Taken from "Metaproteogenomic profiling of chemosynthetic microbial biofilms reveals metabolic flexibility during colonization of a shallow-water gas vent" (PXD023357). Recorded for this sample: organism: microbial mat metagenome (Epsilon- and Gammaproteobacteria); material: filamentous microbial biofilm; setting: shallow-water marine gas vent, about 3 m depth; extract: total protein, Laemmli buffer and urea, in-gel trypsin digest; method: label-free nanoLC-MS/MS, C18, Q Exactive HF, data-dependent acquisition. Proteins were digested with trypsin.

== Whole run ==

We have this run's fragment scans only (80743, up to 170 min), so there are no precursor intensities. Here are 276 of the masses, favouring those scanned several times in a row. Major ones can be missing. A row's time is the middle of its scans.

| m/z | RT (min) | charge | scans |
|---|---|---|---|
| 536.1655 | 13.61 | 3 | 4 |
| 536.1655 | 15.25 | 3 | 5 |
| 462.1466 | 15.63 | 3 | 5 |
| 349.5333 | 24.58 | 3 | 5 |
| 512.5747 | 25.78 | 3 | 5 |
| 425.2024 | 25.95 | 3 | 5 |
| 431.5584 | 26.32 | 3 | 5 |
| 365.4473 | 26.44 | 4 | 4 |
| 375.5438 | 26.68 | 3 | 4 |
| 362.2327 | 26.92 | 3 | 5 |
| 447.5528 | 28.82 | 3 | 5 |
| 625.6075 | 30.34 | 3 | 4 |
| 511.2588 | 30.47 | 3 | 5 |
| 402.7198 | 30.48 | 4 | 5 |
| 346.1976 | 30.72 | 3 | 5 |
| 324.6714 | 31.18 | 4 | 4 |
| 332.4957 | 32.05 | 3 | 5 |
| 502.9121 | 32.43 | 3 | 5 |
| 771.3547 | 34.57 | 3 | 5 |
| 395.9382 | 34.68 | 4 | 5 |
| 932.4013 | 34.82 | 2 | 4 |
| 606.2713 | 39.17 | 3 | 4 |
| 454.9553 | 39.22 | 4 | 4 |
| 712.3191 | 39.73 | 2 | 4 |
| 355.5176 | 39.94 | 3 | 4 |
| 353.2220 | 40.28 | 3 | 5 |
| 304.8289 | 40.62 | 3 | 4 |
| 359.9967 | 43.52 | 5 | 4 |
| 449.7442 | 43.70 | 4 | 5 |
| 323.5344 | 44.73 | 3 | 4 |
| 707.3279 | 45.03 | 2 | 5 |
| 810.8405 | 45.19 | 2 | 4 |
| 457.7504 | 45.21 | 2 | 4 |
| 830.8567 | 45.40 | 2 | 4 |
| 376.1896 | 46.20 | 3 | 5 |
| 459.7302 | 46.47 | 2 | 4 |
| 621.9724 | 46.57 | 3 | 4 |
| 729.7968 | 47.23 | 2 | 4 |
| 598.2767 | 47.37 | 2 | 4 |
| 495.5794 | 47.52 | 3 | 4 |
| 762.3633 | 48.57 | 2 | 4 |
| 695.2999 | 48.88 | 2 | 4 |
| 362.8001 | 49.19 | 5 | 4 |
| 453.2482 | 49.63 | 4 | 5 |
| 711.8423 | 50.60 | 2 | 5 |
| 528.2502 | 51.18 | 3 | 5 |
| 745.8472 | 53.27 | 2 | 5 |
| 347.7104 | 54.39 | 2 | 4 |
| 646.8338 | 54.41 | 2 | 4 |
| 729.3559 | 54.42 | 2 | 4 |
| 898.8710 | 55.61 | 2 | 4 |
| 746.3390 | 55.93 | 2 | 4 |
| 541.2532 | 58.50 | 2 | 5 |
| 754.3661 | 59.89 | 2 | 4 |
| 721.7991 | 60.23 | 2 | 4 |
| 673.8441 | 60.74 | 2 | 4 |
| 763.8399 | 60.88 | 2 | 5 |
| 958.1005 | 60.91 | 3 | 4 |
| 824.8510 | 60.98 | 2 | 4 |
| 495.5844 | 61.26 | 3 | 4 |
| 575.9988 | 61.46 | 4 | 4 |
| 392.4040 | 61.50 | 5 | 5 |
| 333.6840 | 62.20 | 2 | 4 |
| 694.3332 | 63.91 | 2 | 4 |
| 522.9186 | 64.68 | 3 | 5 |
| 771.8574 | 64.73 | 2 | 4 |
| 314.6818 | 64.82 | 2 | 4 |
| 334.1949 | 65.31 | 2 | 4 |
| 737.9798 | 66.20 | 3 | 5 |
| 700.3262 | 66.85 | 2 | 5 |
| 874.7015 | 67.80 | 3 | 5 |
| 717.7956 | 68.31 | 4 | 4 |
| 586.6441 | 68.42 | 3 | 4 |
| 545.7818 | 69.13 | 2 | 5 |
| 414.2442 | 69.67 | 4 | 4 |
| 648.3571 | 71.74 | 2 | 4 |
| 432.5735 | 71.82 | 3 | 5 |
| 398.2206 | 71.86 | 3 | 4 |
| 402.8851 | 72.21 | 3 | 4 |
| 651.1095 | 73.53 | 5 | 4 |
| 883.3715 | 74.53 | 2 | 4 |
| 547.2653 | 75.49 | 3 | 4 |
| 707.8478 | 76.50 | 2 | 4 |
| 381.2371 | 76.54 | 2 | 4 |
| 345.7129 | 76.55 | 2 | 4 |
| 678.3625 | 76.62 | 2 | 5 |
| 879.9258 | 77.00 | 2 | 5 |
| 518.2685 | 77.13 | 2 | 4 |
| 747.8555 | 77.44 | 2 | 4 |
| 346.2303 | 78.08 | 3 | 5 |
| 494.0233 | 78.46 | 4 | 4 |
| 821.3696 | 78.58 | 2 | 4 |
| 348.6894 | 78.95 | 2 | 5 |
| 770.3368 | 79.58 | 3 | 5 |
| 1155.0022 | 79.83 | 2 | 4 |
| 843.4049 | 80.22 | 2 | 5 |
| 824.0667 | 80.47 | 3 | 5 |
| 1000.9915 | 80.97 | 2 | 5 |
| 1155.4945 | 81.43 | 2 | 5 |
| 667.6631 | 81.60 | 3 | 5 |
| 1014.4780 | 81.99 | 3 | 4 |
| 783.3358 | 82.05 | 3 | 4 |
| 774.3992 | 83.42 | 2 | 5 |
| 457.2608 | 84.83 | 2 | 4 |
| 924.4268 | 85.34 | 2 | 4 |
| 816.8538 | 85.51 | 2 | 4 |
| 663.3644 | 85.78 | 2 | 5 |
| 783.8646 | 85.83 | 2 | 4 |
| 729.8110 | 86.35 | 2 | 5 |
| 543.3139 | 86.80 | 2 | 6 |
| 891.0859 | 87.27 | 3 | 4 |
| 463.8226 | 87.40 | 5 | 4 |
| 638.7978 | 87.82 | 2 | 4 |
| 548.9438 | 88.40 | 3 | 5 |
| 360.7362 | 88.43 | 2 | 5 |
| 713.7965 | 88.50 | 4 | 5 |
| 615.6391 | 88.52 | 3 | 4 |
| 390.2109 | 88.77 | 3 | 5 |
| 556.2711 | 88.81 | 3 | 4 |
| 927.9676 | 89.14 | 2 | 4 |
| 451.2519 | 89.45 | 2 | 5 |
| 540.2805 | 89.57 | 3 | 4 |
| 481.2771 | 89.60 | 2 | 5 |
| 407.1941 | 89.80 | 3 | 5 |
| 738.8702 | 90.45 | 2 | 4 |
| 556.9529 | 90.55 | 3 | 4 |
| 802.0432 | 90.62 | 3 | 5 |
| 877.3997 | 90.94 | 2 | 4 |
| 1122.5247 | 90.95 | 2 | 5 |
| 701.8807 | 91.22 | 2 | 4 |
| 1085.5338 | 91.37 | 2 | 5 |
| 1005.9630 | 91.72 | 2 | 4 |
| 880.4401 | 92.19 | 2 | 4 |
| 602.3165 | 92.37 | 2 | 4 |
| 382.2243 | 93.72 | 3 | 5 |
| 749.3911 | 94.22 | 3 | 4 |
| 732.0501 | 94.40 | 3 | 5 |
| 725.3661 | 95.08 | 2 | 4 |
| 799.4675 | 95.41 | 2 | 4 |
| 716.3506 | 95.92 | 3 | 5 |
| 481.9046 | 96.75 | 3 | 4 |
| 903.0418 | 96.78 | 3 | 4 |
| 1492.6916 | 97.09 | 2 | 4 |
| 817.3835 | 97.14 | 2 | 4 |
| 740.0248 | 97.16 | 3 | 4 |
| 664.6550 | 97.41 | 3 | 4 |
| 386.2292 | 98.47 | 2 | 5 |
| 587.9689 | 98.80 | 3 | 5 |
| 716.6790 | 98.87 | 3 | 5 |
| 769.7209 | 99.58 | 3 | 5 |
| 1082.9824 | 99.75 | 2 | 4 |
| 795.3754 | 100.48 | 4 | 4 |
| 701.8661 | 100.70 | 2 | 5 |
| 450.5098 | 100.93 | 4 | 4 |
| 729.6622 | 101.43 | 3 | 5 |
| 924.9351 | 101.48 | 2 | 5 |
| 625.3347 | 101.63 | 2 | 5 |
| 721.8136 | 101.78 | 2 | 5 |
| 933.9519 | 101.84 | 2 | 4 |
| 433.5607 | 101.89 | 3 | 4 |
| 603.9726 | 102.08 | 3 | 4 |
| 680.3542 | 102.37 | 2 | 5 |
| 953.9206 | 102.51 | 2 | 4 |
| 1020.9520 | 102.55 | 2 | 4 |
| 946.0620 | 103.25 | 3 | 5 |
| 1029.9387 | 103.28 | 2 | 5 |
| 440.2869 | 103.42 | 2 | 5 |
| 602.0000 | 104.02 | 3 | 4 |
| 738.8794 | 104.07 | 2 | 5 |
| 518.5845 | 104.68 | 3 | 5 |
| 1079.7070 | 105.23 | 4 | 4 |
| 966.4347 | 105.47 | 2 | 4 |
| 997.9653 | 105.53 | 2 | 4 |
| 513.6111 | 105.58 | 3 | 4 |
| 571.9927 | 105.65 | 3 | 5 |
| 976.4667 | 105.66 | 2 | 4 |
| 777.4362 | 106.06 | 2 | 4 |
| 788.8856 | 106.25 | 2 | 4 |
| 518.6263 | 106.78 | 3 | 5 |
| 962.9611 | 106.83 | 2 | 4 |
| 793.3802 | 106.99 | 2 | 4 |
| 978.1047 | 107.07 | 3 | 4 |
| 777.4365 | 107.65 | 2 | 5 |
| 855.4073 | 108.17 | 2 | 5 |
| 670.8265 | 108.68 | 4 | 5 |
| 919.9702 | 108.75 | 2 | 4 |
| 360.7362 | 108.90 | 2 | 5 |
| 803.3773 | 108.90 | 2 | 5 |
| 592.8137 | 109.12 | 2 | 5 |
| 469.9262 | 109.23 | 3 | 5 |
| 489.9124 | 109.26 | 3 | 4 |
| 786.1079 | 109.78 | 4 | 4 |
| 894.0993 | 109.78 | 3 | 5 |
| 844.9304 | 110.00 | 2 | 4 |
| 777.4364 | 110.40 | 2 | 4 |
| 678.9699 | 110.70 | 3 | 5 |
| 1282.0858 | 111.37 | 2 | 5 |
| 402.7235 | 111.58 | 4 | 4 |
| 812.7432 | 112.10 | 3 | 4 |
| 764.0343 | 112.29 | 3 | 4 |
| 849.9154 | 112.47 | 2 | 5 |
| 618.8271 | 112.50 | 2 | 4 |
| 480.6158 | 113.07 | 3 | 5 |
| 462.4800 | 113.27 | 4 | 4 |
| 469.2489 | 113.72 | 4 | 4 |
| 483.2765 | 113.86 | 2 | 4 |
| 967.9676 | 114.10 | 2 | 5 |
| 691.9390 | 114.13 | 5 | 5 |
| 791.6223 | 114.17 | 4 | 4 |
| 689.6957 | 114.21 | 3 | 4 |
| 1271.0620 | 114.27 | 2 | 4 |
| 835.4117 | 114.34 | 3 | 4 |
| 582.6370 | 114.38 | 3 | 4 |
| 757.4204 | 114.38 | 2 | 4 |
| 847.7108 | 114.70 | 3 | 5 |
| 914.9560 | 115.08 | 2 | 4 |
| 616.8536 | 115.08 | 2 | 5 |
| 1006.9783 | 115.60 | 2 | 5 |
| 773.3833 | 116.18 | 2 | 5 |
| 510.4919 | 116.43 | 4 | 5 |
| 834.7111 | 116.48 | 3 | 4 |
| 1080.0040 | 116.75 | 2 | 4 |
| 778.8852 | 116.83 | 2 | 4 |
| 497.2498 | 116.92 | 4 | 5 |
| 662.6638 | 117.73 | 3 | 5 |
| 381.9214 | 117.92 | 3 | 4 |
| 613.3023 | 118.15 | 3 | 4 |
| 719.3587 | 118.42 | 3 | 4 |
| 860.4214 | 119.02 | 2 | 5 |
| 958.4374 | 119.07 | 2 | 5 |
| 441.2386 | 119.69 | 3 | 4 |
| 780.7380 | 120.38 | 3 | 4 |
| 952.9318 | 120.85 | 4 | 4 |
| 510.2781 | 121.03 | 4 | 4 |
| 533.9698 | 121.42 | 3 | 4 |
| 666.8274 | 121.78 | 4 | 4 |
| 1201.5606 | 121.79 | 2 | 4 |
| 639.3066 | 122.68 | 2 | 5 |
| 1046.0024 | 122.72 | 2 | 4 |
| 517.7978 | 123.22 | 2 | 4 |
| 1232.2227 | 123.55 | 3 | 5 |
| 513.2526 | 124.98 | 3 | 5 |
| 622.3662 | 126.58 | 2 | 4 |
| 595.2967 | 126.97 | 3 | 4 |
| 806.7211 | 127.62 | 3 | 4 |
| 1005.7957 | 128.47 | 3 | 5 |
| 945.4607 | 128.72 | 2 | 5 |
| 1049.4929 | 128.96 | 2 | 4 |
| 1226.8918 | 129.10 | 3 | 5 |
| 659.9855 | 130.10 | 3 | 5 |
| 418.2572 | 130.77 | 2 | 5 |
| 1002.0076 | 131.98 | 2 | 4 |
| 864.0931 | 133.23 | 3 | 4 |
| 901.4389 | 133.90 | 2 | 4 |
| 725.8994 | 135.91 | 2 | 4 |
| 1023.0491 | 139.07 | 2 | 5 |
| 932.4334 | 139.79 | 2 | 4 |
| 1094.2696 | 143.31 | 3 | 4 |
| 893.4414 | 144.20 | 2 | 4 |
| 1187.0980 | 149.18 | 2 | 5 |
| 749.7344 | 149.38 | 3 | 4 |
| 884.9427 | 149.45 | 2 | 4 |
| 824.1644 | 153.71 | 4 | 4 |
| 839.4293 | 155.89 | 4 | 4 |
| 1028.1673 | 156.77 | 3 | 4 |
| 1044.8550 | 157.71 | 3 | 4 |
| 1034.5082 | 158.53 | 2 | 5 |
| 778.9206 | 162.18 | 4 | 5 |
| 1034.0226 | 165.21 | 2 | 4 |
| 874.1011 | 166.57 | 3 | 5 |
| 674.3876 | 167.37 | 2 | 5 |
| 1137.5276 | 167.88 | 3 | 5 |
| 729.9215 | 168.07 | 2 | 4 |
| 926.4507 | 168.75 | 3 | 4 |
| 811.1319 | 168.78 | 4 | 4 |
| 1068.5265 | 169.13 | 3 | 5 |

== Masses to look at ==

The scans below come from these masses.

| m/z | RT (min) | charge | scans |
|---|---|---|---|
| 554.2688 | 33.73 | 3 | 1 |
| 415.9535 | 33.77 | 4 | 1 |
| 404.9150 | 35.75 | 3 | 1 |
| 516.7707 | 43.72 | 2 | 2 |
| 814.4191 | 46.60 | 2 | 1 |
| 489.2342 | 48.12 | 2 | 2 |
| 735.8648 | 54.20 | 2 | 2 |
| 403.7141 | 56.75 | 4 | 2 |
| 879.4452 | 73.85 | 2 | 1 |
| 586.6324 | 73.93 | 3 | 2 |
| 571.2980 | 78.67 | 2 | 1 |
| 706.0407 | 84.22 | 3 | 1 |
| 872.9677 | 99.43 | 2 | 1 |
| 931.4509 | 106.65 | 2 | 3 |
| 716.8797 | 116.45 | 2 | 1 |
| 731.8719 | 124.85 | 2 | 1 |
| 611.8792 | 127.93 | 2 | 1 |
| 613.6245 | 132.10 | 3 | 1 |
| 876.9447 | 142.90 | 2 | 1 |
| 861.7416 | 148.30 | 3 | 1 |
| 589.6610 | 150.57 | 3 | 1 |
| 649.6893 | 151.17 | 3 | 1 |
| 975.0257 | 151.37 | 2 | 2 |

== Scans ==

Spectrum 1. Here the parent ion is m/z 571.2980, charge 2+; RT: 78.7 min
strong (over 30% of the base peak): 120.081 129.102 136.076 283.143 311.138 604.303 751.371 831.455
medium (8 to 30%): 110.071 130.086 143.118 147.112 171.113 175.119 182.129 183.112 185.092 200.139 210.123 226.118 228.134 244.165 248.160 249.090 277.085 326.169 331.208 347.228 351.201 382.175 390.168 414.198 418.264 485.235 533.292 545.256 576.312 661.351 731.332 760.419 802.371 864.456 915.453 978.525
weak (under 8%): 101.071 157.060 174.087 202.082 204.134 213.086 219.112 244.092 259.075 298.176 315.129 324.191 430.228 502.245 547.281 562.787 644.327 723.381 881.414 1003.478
Candidates, best first:
- YFAVQDAVTK | 0.99
Peaks accounted for:
* 101.07 = imm. Q
* 120.08 = imm. F
* 129.10 = y1-H2O
* 130.09 = y1-NH3
* 136.08 = imm. Y
* 143.12 = int. AV-CO
* 147.11 = y1
* 171.11 = int. AV
* 200.14 = int. VQ-CO
* 219.11 = int. FA
* 228.13 = int. VQ
* 244.09 = int. QD
* 248.16 = y2
* 283.14 = a2
* 311.14 = b2
* 315.13 = int. QDA
* 347.23 = y3
* 382.18 = b3
* 414.20 = int. AVQD
* 418.26 = y4
* 533.29 = y5
* 562.79 = precursor-NH3++
* 644.33 = y6-NH3
* 661.35 = y6
* 760.42 = y7
* 831.46 = y8
* 978.53 = y9

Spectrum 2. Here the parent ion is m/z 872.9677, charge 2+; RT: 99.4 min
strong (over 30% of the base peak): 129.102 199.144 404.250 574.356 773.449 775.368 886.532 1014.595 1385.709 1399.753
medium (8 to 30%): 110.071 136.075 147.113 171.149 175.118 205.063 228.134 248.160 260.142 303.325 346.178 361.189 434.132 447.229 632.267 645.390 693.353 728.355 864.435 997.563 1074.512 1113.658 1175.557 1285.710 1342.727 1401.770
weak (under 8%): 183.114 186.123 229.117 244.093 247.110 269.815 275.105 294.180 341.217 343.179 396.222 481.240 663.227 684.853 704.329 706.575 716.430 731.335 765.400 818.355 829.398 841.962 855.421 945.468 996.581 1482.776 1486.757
Candidates, best first:
- VVM[Oxidation]GGGDVQLGAAGLGVTK | 0.99
Peaks accounted for:
* 129.10 = y1-H2O
* 147.11 = y1
* 171.15 = a2
* 199.14 = b2
* 205.06 = int. M[Oxidation]G
* 228.13 = int. VQ
* 247.11 = int. VM[Oxidation]
* 248.16 = y2
* 341.22 = int. VQL
* 346.18 = b3
* 396.22 = b5-CH4SO
* 404.25 = y4
* 574.36 = y6
* 632.27 = b7
* 645.39 = y7
* 716.43 = y8
* 731.34 = b8
* 773.45 = y9
* 886.53 = y10
* 996.58 = y11-H2O
* 997.56 = y11-NH3
* 1014.60 = y11
* 1113.66 = y12
* 1285.71 = y14
* 1342.73 = y15
* 1399.75 = y16

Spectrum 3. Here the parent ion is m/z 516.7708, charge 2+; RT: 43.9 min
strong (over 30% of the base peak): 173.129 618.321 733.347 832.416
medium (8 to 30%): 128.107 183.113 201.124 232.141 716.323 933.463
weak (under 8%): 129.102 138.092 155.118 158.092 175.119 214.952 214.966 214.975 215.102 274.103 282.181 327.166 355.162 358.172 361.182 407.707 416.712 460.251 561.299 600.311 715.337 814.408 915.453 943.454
Candidates, best first:
- VTVN[Deamidated]GTVEGR | 0.99
Peaks accounted for:
* 158.09 = y1-NH3
* 173.13 = a2
* 175.12 = y1
* 183.11 = b2-H2O
* 201.12 = b2
* 215.10 = int. VN[Deamidated]
* 232.14 = y2
* 274.10 = int. N[Deamidated]GT
* 282.18 = b3-H2O
* 358.17 = y7-H2O++
* 361.18 = y3
* 407.71 = y8-H2O++
* 416.71 = y8++
* 460.25 = y4
* 561.30 = y5
* 600.31 = y6-H2O
* 618.32 = y6
* 715.34 = y7-H2O
* 716.32 = y7-NH3
* 733.35 = y7
* 814.41 = y8-H2O
* 832.42 = y8
* 915.45 = y9-H2O
* 933.46 = y9

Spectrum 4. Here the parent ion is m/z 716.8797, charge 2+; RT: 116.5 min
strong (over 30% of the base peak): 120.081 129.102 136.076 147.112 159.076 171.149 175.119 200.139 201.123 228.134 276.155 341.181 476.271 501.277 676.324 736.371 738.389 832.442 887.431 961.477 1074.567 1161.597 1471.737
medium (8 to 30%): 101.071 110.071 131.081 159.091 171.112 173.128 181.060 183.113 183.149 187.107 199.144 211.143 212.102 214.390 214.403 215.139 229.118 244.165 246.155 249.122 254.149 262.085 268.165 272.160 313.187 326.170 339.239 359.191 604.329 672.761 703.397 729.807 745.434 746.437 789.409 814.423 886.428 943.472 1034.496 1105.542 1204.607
Candidates, best first:
- TGLSLEEVQSLKE | 0.99
Peaks accounted for:
* 101.07 = imm. Q
* 131.08 = a2
* 159.08 = b2
* 244.17 = a3
* 254.15 = b3-H2O
* 272.16 = b3
* 276.16 = y2
* 341.18 = b4-H2O
* 359.19 = b4
* 476.27 = y4
* 604.33 = y5
* 703.40 = y6
* 814.42 = y7-H2O
* 832.44 = y7
* 943.47 = y8-H2O
* 961.48 = y8
* 1074.57 = y9
* 1161.60 = y10

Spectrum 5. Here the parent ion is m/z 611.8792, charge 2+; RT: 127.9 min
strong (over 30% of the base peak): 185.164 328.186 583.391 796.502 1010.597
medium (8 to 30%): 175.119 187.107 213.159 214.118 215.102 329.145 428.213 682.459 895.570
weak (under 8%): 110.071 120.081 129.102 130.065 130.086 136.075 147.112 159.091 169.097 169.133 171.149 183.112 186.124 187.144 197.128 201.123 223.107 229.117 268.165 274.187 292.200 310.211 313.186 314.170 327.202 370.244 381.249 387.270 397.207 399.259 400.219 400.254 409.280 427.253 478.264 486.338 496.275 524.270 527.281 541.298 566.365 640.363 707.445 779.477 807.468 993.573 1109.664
Candidates, best first:
- LVDVNVPVIVR | 0.99
Peaks accounted for:
* 169.13 = int. VP-CO
* 175.12 = y1
* 185.16 = a2
* 186.12 = int. VN-CO
* 187.11 = int. VD-CO
* 197.13 = int. VP
* 213.16 = b2
* 214.12 = int. VN
* 215.10 = int. VD
* 274.19 = y2
* 292.20 = y5++
* 310.21 = int. PVI
* 313.19 = int. VNV
* 314.17 = int. VDV
* 328.19 = b3
* 329.15 = int. DVN
* 370.24 = y3-NH3
* 387.27 = y3
* 399.26 = a4
* 409.28 = int. VPVI
* 427.25 = b4
* 428.21 = int. VDVN
* 486.34 = y4
* 524.27 = b5-NH3
* 541.30 = b5
* 566.37 = y5-NH3
* 583.39 = y5
* 640.36 = b6
* 682.46 = y6
* 779.48 = y7-NH3
* 796.50 = y7
* 895.57 = y8
* 993.57 = y9-NH3
* 1010.60 = y9
* 1109.66 = y10

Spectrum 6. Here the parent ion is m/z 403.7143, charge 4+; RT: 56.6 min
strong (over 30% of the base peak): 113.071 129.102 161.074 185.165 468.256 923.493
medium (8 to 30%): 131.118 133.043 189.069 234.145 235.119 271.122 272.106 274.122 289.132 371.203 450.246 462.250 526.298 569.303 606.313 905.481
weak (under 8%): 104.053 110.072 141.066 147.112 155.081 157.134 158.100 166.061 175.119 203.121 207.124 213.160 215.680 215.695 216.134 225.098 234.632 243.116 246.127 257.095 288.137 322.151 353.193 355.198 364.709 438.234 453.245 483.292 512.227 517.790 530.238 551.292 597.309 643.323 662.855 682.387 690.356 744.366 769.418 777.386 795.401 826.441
Candidates, best first:
- GMVLC[Carbamidomethyl]KPGSITPHSK | 0.99
Peaks accounted for:
* 104.05 = imm. M
* 110.07 = imm. H
* 129.10 = y1-H2O
* 133.04 = imm. C(cam)
* 147.11 = y1
* 155.08 = int. PG
* 161.07 = a2
* 185.17 = int. VL-CO
* 189.07 = b2
* 207.12 = int. PH-CO
* 213.16 = int. VL
* 216.13 = y2-H2O
* 225.10 = int. HS
* 234.15 = y2
* 234.63 = y4++
* 235.12 = int. PH
* 246.13 = int. LC[Carbamidomethyl]-CO
* 274.12 = int. LC[Carbamidomethyl]
* 288.14 = b3
* 289.13 = int. C[Carbamidomethyl]K
* 322.15 = int. PHS
* 353.19 = y3-H2O
* 355.20 = int. PGSI
* 371.20 = y3
* 450.25 = y4-H2O
* 453.25 = y9-H2O++
* 462.25 = y9++
* 468.26 = y4
* 517.79 = y10-NH3++
* 526.30 = y10++
* 551.29 = y5-H2O
* 569.30 = y5
* 597.31 = y11-H2O++
* 606.31 = y11++
* 662.86 = y12++
* 682.39 = y6
* 769.42 = y7
* 826.44 = y8
* 905.48 = y9-H2O
* 923.49 = y9

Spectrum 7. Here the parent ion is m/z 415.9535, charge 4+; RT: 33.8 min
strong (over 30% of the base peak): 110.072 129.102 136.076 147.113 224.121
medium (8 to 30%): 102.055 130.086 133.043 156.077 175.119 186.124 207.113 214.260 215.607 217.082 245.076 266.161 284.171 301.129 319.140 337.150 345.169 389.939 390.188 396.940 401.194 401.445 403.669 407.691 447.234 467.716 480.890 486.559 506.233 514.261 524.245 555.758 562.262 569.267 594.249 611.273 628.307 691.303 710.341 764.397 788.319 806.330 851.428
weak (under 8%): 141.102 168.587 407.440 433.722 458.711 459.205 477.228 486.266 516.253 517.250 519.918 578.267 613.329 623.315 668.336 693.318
Candidates, best first:
- NVREEVKDEDYHK | 0.99
Peaks accounted for:
* 102.06 = imm. E
* 110.07 = imm. H
* 129.10 = y1-H2O
* 130.09 = y1-NH3
* 136.08 = imm. Y
* 147.11 = y1
* 186.12 = a2
* 215.61 = y3-NH3++
* 217.08 = int. DE-CO
* 224.12 = y3++
* 245.08 = int. DE
* 266.16 = y2-H2O
* 284.17 = y2
* 301.13 = int. YH
* 337.15 = y5-H2O++
* 345.17 = y8+++
* 403.67 = y6++
* 447.23 = y3
* 458.71 = y7-H2O++
* 459.21 = y7-NH3++
* 467.72 = y7++
* 514.26 = int. VREE
* 516.25 = y12+++
* 517.25 = y8++
* 562.26 = y4
* 611.27 = b5-NH3
* 628.31 = b5
* 691.30 = y5
* 710.34 = b6-NH3
* 788.32 = y6-H2O
* 806.33 = y6

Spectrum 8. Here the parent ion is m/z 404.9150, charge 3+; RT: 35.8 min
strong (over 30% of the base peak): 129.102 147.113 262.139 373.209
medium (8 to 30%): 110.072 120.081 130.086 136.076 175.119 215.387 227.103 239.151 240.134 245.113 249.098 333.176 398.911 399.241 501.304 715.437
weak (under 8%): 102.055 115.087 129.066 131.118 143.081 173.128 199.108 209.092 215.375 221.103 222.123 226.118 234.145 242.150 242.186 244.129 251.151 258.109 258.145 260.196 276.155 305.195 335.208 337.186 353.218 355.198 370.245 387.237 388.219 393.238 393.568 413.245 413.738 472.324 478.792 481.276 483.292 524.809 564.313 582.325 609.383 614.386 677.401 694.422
Candidates, best first:
- QKLQTLKPEK | 0.99
Peaks accounted for:
* 102.06 = imm. E
* 120.08 = b2-H2O++
* 129.10 = y1-H2O
* 130.09 = y1-NH3
* 147.11 = y1
* 199.11 = int. PE-CO
* 209.09 = int. PE-H2O
* 227.10 = int. PE
* 239.15 = b2-H2O
* 240.13 = b2-NH3
* 242.15 = y4-H2O++
* 242.19 = int. KL
* 258.15 = y2-H2O
* 276.16 = y2
* 353.22 = b3-NH3
* 355.20 = y3-H2O
* 370.25 = b3
* 373.21 = y3
* 398.91 = precursor-H2O+++
* 399.24 = precursor-NH3+++
* 413.25 = y7-H2O++
* 413.74 = y7-NH3++
* 478.79 = y8++
* 481.28 = b4-NH3
* 483.29 = y4-H2O
* 501.30 = y4
* 524.81 = b9-H2O++
* 582.33 = b5-NH3
* 614.39 = y5
* 694.42 = b6-H2O
* 715.44 = y6

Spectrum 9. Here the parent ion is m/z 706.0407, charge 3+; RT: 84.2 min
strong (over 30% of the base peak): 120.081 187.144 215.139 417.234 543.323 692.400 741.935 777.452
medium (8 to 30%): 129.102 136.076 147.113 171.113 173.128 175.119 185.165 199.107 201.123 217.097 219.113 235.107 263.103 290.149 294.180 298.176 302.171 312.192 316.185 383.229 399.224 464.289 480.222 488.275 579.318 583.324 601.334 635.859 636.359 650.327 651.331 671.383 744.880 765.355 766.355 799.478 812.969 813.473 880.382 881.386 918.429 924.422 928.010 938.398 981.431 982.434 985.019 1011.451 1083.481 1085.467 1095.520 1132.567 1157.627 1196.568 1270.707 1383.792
Candidates, best first:
- FDDNAAVIIDDKKQPIGTR | 0.99
Peaks accounted for:
* 120.08 = imm. F
* 175.12 = y1
* 235.11 = a2
* 263.10 = b2
* 464.29 = y8++
* 543.32 = y5
* 579.32 = y10++
* 635.86 = y11++
* 636.36 = y11++ isotope
* 671.38 = y6
* 692.40 = y12++
* 741.94 = y13++
* 777.45 = y14++
* 799.48 = y7
* 812.97 = y15++
* 813.47 = y15++ isotope
* 985.02 = y18++
* 1157.63 = y10
* 1270.71 = y11
* 1383.79 = y12

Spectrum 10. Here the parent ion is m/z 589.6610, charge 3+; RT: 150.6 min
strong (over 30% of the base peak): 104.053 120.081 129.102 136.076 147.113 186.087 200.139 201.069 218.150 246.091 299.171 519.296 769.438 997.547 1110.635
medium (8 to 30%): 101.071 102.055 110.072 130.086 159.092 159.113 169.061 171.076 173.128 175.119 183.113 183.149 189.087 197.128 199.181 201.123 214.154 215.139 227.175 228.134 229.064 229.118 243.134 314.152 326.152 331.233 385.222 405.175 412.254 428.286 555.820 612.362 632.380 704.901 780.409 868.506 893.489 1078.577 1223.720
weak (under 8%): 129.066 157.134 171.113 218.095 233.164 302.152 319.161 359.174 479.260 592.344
Candidates, best first:
- MNIGQILEVHLGMIAK | 0.99
Peaks accounted for:
* 101.07 = imm. Q
* 102.06 = imm. E
* 104.05 = imm. M
* 110.07 = imm. H
* 129.10 = y1-H2O
* 130.09 = y1-NH3
* 147.11 = y1
* 171.11 = int. IG
* 186.09 = int. GQ
* 199.18 = int. IL-CO
* 200.14 = y2-H2O
* 201.12 = y2-NH3
* 215.14 = int. LE-CO
* 218.10 = a2
* 218.15 = y2
* 227.18 = int. IL
* 228.13 = int. NI
* 229.06 = b2-NH3
* 229.12 = int. EV
* 243.13 = int. LE
* 246.09 = b2
* 299.17 = int. IGQ
* 302.15 = int. LGM
* 331.23 = y3
* 359.17 = b3
* 385.22 = y7++
* 412.25 = int. IGQI
* 479.26 = int. LEVH
* 519.30 = y5
* 555.82 = y10++
* 612.36 = y11++
* 632.38 = y6
* 704.90 = y13++
* 769.44 = y7
* 868.51 = y8
* 997.55 = y9
* 1110.64 = y10
* 1223.72 = y11

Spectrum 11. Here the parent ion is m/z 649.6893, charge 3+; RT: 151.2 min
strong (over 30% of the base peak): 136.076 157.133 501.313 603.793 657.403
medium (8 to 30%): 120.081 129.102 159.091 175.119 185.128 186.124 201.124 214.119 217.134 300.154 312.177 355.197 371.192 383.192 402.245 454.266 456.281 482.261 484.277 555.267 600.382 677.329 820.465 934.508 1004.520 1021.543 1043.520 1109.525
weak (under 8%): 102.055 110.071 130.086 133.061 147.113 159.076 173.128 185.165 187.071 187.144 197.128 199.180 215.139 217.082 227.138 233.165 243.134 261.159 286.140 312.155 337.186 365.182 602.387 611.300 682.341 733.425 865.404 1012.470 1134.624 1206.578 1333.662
Candidates, best first:
- AIEGIISELSNYGVVNIR | 0.99
Peaks accounted for:
* 102.06 = imm. E
* 136.08 = imm. Y
* 157.13 = a2
* 159.08 = int. EG-CO
* 173.13 = int. IS-CO
* 175.12 = y1
* 185.13 = b2
* 186.12 = int. VN-CO
* 187.07 = int. EG
* 201.12 = int. IS
* 214.12 = int. VN
* 215.14 = int. IE-CO
* 217.08 = int. SE
* 243.13 = int. IE
* 300.15 = int. IEG
* 371.19 = b4
* 402.25 = y3
* 456.28 = a5
* 484.28 = b5
* 501.31 = y4
* 600.38 = y5
* 657.40 = y6
* 820.47 = y7
* 934.51 = y8
* 1004.52 = y9-NH3
* 1021.54 = y9
* 1134.62 = y10
* 1333.66 = y12-NH3

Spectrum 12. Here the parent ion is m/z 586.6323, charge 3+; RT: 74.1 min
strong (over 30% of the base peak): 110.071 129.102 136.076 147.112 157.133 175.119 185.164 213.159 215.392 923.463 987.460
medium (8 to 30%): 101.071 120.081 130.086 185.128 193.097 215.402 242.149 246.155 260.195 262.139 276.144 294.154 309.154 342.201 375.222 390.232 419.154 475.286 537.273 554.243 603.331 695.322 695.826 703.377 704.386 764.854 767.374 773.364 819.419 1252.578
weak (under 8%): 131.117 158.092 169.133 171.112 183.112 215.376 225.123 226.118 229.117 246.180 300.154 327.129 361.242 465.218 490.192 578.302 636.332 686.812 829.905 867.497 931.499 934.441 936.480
Candidates, best first:
- VIGVHGNFDDTQNTLK | 0.99
Peaks accounted for:
* 101.07 = imm. Q
* 110.07 = imm. H
* 120.08 = imm. F
* 129.10 = y1-H2O
* 130.09 = y1-NH3
* 147.11 = y1
* 185.16 = a2
* 213.16 = b2
* 260.20 = y2
* 294.15 = int. GVH
* 361.24 = y3
* 475.29 = y4
* 686.81 = y12-NH3++
* 695.32 = y12++
* 695.83 = y12++ isotope
* 704.39 = y6
* 764.85 = y14-NH3++
* 773.36 = y14++
* 819.42 = y7
* 829.91 = y15++
* 934.44 = y8
* 1252.58 = y11

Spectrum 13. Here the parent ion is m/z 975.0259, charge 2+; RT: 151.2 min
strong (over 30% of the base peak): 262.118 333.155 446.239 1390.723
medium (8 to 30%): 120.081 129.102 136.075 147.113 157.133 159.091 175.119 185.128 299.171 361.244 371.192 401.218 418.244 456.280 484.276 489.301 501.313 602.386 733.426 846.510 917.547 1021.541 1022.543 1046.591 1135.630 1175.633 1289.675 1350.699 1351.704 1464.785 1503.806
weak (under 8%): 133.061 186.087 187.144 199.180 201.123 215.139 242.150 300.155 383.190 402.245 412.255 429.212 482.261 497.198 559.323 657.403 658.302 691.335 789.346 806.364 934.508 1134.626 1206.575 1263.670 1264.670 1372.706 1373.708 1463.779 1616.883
Candidates, best first:
- AIEGIISELSNYGVVNIR at M+2 | 0.90
Peaks accounted for:
* 136.08 = imm. Y
* 157.13 = a2
* 175.12 = y1
* 185.13 = b2
* 371.19 = b4
* 402.25 = y3
* 456.28 = a5
* 484.28 = b5
* 501.31 = y4
* 657.40 = y6
* 934.51 = y8
* 1021.54 = y9
* 1022.54 = y9 isotope
* 1134.63 = y10
* 1135.63 = y10 isotope
* 1263.67 = y11
* 1264.67 = y11 isotope
* 1350.70 = y12
* 1351.70 = y12 isotope
* 1463.78 = y13
* 1464.79 = y13 isotope

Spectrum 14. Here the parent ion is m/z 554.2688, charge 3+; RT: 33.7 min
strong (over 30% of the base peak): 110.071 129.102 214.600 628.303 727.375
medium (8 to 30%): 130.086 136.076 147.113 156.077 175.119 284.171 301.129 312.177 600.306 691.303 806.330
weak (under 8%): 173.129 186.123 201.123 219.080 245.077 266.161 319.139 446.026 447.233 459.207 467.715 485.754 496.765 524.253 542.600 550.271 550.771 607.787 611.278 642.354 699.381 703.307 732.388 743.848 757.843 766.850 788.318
The same neutral mass as scan 7, in a different charge state and at about the same time. Recurring here: scan 7's b5, y1, y2, y3, y5, y6 and y7++.
Candidates, best first:
- NVREEVKDEDYHK | 0.99
Peaks accounted for:
* 110.07 = imm. H
* 129.10 = y1-H2O
* 130.09 = y1-NH3
* 136.08 = imm. Y
* 147.11 = y1
* 186.12 = a2
* 245.08 = int. DE
* 266.16 = y2-H2O
* 284.17 = y2
* 301.13 = int. YH
* 447.23 = y3
* 459.21 = y7-NH3++
* 467.72 = y7++
* 485.75 = b8++
* 550.27 = b9++
* 550.77 = b9++ isotope
* 600.31 = a5
* 607.79 = b10++
* 611.28 = b5-NH3
* 628.30 = b5
* 691.30 = y5
* 699.38 = a6
* 727.38 = b6
* 757.84 = b12++
* 788.32 = y6-H2O
* 806.33 = y6

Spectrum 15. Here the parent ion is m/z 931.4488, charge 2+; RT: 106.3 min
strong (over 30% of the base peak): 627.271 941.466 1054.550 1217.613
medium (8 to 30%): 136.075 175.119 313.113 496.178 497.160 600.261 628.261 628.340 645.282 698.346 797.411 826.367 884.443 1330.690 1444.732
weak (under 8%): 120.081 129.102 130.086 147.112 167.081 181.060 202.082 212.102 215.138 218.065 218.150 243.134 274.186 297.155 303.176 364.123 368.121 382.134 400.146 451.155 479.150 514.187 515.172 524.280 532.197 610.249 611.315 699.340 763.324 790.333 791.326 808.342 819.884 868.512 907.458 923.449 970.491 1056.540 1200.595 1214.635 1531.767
Candidates, best first:
- EGGSSNIYLGSVSSSYVR | 0.99
Peaks accounted for:
* 136.08 = imm. Y
* 175.12 = y1
* 202.08 = int. SN
* 274.19 = y2
* 313.11 = b4-H2O
* 400.15 = b5-H2O
* 514.19 = b6-H2O
* 515.17 = b6-NH3
* 524.28 = y4
* 532.20 = b6
* 611.32 = y5
* 627.27 = b7-H2O
* 645.28 = b7
* 698.35 = y6
* 790.33 = b8-H2O
* 797.41 = y7
* 808.34 = b8
* 884.44 = y8
* 923.45 = y9-H2O
* 941.47 = y9
* 1054.55 = y10
* 1200.60 = y11-NH3
* 1217.61 = y11
* 1330.69 = y12
* 1444.73 = y13
* 1531.77 = y14

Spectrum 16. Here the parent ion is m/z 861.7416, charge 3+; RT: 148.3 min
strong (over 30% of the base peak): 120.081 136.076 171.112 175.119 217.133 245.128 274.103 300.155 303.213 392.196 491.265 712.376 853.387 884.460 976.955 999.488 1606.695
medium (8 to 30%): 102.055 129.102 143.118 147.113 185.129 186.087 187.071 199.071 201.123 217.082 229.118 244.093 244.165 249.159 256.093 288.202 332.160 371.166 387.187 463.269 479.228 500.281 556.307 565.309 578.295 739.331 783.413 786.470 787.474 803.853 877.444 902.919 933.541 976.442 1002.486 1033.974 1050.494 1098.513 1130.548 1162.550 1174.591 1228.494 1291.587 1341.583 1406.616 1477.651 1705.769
Candidates, best first:
- LGESPFFVVEADEYDTAFFDKR at M+1 | 0.95
Peaks accounted for:
* 102.06 = imm. E
* 120.08 = imm. F
* 136.08 = imm. Y
* 143.12 = a2
* 171.11 = b2
* 175.12 = y1
* 187.07 = int. GE
* 199.07 = int. ES-H2O
* 201.12 = int. VE-CO
* 217.08 = int. ES
* 217.13 = int. PF-CO
* 229.12 = int. VE
* 245.13 = int. PF
* 256.09 = int. GES-H2O
* 274.10 = int. GES
* 300.16 = b3
* 303.21 = y2
* 332.16 = int. SPF
* 387.19 = b4
* 392.20 = int. PFF
* 479.23 = int. SPFF
* 491.27 = int. PFFV
* 565.31 = y4
* 712.38 = y5
* 739.33 = y12++
* 783.41 = y6
* 803.85 = y13++
* 853.39 = y14++
* 877.44 = b8
* 884.46 = y7
* 902.92 = y15++
* 999.49 = y8
* 1098.51 = y18++
* 1162.55 = y9
* 1291.59 = y10
* 1406.62 = y11
* 1477.65 = y12
* 1606.70 = y13
* 1705.77 = y14

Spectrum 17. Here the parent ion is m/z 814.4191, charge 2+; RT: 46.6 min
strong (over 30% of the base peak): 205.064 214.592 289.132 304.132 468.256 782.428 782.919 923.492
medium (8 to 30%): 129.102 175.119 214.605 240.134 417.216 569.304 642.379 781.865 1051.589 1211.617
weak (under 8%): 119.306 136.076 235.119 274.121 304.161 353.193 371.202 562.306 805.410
Against scan 6, this peptide measures about 16.00 Da heavier. Shared peaks include scan 6's y3, y4, y5 and y9. Shifted by that mass: scan 6's b2 to 205.06, b3 to 304.13.
Candidates, best first:
- GM[Oxidation]VLC[Carbamidomethyl]KPGSITPHSK | 0.99
Peaks accounted for:
* 129.10 = y1-H2O
* 205.06 = b2
* 235.12 = int. PH
* 240.13 = b3-CH4SO
* 274.12 = int. LC[Carbamidomethyl]
* 289.13 = int. C[Carbamidomethyl]K
* 304.13 = b3
* 353.19 = y3-H2O
* 371.20 = y3
* 417.22 = b4
* 468.26 = y4
* 569.30 = y5
* 805.41 = precursor-H2O++
* 923.49 = y9
* 1051.59 = y10
* 1211.62 = y11

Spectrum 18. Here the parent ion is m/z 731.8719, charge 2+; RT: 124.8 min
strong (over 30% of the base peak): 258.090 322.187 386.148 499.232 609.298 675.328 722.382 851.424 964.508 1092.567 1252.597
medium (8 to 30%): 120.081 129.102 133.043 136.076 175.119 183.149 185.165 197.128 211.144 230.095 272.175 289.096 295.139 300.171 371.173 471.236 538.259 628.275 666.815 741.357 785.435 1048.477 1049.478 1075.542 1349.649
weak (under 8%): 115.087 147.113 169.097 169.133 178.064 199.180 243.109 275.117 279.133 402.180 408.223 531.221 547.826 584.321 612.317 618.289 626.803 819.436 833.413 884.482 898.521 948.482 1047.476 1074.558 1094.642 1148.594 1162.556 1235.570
Candidates, best first:
- IPC[Carbamidomethyl]QIEIASEFR | 0.99
Peaks accounted for:
* 120.08 = imm. F
* 133.04 = imm. C(cam)
* 175.12 = y1
* 183.15 = a2
* 211.14 = b2
* 230.10 = int. PC[Carbamidomethyl]-CO
* 258.09 = int. PC[Carbamidomethyl]
* 289.10 = int. C[Carbamidomethyl]Q
* 322.19 = y2
* 371.17 = b3
* 386.15 = int. PC[Carbamidomethyl]Q
* 402.18 = int. C[Carbamidomethyl]QI
* 471.24 = a4
* 499.23 = b4
* 531.22 = int. C[Carbamidomethyl]QIE
* 538.26 = y4
* 584.32 = a5
* 609.30 = y5
* 612.32 = b5
* 618.29 = y10-NH3++
* 626.80 = y10++
* 628.28 = int. PC[Carbamidomethyl]QIE
* 666.82 = y11-NH3++
* 675.33 = y11++
* 722.38 = y6
* 741.36 = b6
* 833.41 = y7-H2O
* 851.42 = y7
* 964.51 = y8
* 1074.56 = y9-H2O
* 1075.54 = y9-NH3
* 1092.57 = y9
* 1235.57 = y10-NH3
* 1252.60 = y10
* 1349.65 = y11

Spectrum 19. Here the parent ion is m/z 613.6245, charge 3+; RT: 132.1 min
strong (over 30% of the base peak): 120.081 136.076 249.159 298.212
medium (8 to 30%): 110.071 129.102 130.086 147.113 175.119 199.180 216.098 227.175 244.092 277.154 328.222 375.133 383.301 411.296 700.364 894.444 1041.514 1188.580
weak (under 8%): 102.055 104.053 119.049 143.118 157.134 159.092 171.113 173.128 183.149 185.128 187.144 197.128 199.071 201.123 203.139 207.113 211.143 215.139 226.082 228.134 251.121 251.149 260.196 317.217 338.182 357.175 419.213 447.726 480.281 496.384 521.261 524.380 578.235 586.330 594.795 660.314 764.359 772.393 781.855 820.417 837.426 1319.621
Candidates, best first:
- YLNEMFFGHGYYGIK | 0.99
Peaks accounted for:
* 102.06 = imm. E
* 104.05 = imm. M
* 110.07 = imm. H
* 120.08 = imm. F
* 129.10 = y1-H2O
* 130.09 = y1-NH3
* 136.08 = imm. Y
* 143.12 = int. GI-CO
* 147.11 = y1
* 171.11 = int. GI
* 216.10 = int. NE-CO
* 226.08 = int. NE-H2O
* 228.13 = int. LN
* 244.09 = int. NE
* 249.16 = a2
* 260.20 = y2
* 277.15 = b2
* 317.22 = y3
* 357.18 = int. LNE
* 375.13 = int. NEM
* 419.21 = y7++
* 447.73 = y8++
* 480.28 = y4
* 521.26 = y9++
* 594.80 = y10++
* 660.31 = y11++
* 700.36 = y6
* 781.86 = y13++
* 837.43 = y7
* 894.44 = y8
* 1041.51 = y9
* 1188.58 = y10
* 1319.62 = y11

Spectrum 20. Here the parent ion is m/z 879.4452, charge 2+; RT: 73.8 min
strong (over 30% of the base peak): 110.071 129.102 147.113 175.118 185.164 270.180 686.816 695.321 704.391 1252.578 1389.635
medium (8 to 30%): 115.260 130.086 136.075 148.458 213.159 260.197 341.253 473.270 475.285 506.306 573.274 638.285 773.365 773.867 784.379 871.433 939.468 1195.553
Same neutral mass as scan 12, in a different charge state and at about the same time. The peaks in common include scan 12's b2, y1, y2, y4, y6, y11, y12++ and y14++.
Candidates, best first:
- VIGVHGNFDDTQNTLK | 0.99
Peaks accounted for:
* 110.07 = imm. H
* 129.10 = y1-H2O
* 130.09 = y1-NH3
* 147.11 = y1
* 185.16 = a2
* 213.16 = b2
* 260.20 = y2
* 270.18 = b3
* 475.29 = y4
* 506.31 = b5
* 695.32 = y12++
* 704.39 = y6
* 773.37 = y14++
* 773.87 = y14++ isotope
* 939.47 = b9
* 1195.55 = y10
* 1252.58 = y11
* 1389.64 = y12

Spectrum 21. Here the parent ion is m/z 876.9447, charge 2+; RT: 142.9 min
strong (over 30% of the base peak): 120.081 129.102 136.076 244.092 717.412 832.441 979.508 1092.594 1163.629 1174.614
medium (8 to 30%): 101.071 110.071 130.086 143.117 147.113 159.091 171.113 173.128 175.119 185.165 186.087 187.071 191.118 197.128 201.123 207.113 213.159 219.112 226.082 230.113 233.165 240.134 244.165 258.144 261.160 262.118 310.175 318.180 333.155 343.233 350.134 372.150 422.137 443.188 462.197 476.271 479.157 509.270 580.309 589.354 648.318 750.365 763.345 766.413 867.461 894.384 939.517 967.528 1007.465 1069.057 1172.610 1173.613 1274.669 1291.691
Candidates, best first:
- AFNEQALFDGALSLEK | 0.99
Peaks accounted for:
* 101.07 = imm. Q
* 120.08 = imm. F
* 129.10 = y1-H2O
* 130.09 = y1-NH3
* 147.11 = y1
* 173.13 = int. LS-CO
* 191.12 = a2
* 201.12 = int. LS
* 219.11 = b2
* 226.08 = int. NE-H2O
* 233.17 = int. LF-CO
* 244.09 = int. NE
* 258.14 = y2-H2O
* 261.16 = int. LF
* 262.12 = int. FN
* 333.16 = b3
* 372.15 = int. NEQ
* 443.19 = int. NEQA
* 462.20 = b4
* 476.27 = y4
* 589.35 = y5
* 717.41 = y7
* 832.44 = y8
* 979.51 = y9
* 1092.59 = y10
* 1163.63 = y11
* 1274.67 = y12-NH3
* 1291.69 = y12

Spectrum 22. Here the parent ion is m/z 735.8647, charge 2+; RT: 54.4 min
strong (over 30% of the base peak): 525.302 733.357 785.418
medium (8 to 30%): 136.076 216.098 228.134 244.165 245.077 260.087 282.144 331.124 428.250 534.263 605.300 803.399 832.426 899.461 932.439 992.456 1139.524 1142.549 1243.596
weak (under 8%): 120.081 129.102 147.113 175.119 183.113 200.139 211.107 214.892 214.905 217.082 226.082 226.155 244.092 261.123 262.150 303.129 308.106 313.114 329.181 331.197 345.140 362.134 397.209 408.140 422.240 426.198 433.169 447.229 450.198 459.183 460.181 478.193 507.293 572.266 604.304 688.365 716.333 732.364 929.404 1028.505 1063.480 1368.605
Candidates, best first:
- LNTNENPYPPSPK | 0.99
Peaks accounted for:
* 129.10 = y1-H2O
* 136.08 = imm. Y
* 147.11 = y1
* 200.14 = a2
* 211.11 = b2-NH3
* 216.10 = int. NT
* 226.08 = int. NE-H2O
* 226.16 = y2-H2O
* 228.13 = b2
* 244.09 = int. NE
* 244.17 = y2
* 261.12 = int. PY
* 282.14 = int. PPS
* 329.18 = b3
* 331.20 = y3
* 345.14 = int. TNE
* 426.20 = b4-NH3
* 428.25 = y4
* 459.18 = int. NTNE
* 507.29 = y5-H2O
* 525.30 = y5
* 572.27 = b5
* 688.37 = y6
* 785.42 = y7
* 899.46 = y8
* 929.40 = b8-NH3
* 1028.51 = y9
* 1142.55 = y10
* 1243.60 = y11

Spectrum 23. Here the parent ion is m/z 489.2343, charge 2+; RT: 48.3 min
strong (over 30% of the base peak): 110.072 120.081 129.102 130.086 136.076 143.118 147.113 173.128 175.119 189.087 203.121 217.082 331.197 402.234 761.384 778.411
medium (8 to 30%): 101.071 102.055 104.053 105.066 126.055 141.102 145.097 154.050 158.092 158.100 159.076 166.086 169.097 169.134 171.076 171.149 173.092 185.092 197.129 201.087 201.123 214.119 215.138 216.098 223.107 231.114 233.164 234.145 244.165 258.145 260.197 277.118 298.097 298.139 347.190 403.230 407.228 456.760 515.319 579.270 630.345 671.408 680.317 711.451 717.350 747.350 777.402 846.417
Candidates, best first:
- SEMDIAPSK | 0.98
Peaks accounted for:
* 102.06 = imm. E
* 104.05 = imm. M
* 129.10 = y1-H2O
* 130.09 = y1-NH3
* 147.11 = y1
* 189.09 = a2
* 217.08 = b2
* 234.15 = y2
* 331.20 = y3
* 402.23 = y4
* 515.32 = y5
* 630.35 = y6
* 761.38 = y7

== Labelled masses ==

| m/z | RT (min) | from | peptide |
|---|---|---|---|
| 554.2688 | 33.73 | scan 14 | NVREEVKDEDYHK |
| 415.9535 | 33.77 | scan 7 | NVREEVKDEDYHK |
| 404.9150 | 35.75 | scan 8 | QKLQTLKPEK |
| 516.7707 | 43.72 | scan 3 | VTVN[Deamidated]GTVEGR |
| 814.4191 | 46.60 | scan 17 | GM[Oxidation]VLC[Carbamidomethyl]KPGSITPHSK |
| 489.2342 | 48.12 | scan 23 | SEMDIAPSK |
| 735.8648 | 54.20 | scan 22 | LNTNENPYPPSPK |
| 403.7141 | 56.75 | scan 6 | GMVLC[Carbamidomethyl]KPGSITPHSK |
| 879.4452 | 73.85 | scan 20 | VIGVHGNFDDTQNTLK |
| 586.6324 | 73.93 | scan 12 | VIGVHGNFDDTQNTLK |
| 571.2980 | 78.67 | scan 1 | YFAVQDAVTK |
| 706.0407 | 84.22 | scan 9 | FDDNAAVIIDDKKQPIGTR |
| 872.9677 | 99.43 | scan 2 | VVM[Oxidation]GGGDVQLGAAGLGVTK |
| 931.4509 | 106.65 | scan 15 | EGGSSNIYLGSVSSSYVR |
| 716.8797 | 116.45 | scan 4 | TGLSLEEVQSLKE |
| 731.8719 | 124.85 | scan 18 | IPC[Carbamidomethyl]QIEIASEFR |
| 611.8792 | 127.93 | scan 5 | LVDVNVPVIVR |
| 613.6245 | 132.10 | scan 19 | YLNEMFFGHGYYGIK |
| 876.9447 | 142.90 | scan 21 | AFNEQALFDGALSLEK |
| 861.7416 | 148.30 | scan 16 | LGESPFFVVEADEYDTAFFDKR at M+1 |
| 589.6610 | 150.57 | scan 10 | MNIGQILEVHLGMIAK |
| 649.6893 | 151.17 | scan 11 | AIEGIISELSNYGVVNIR |
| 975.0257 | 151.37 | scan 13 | AIEGIISELSNYGVVNIR at M+2 |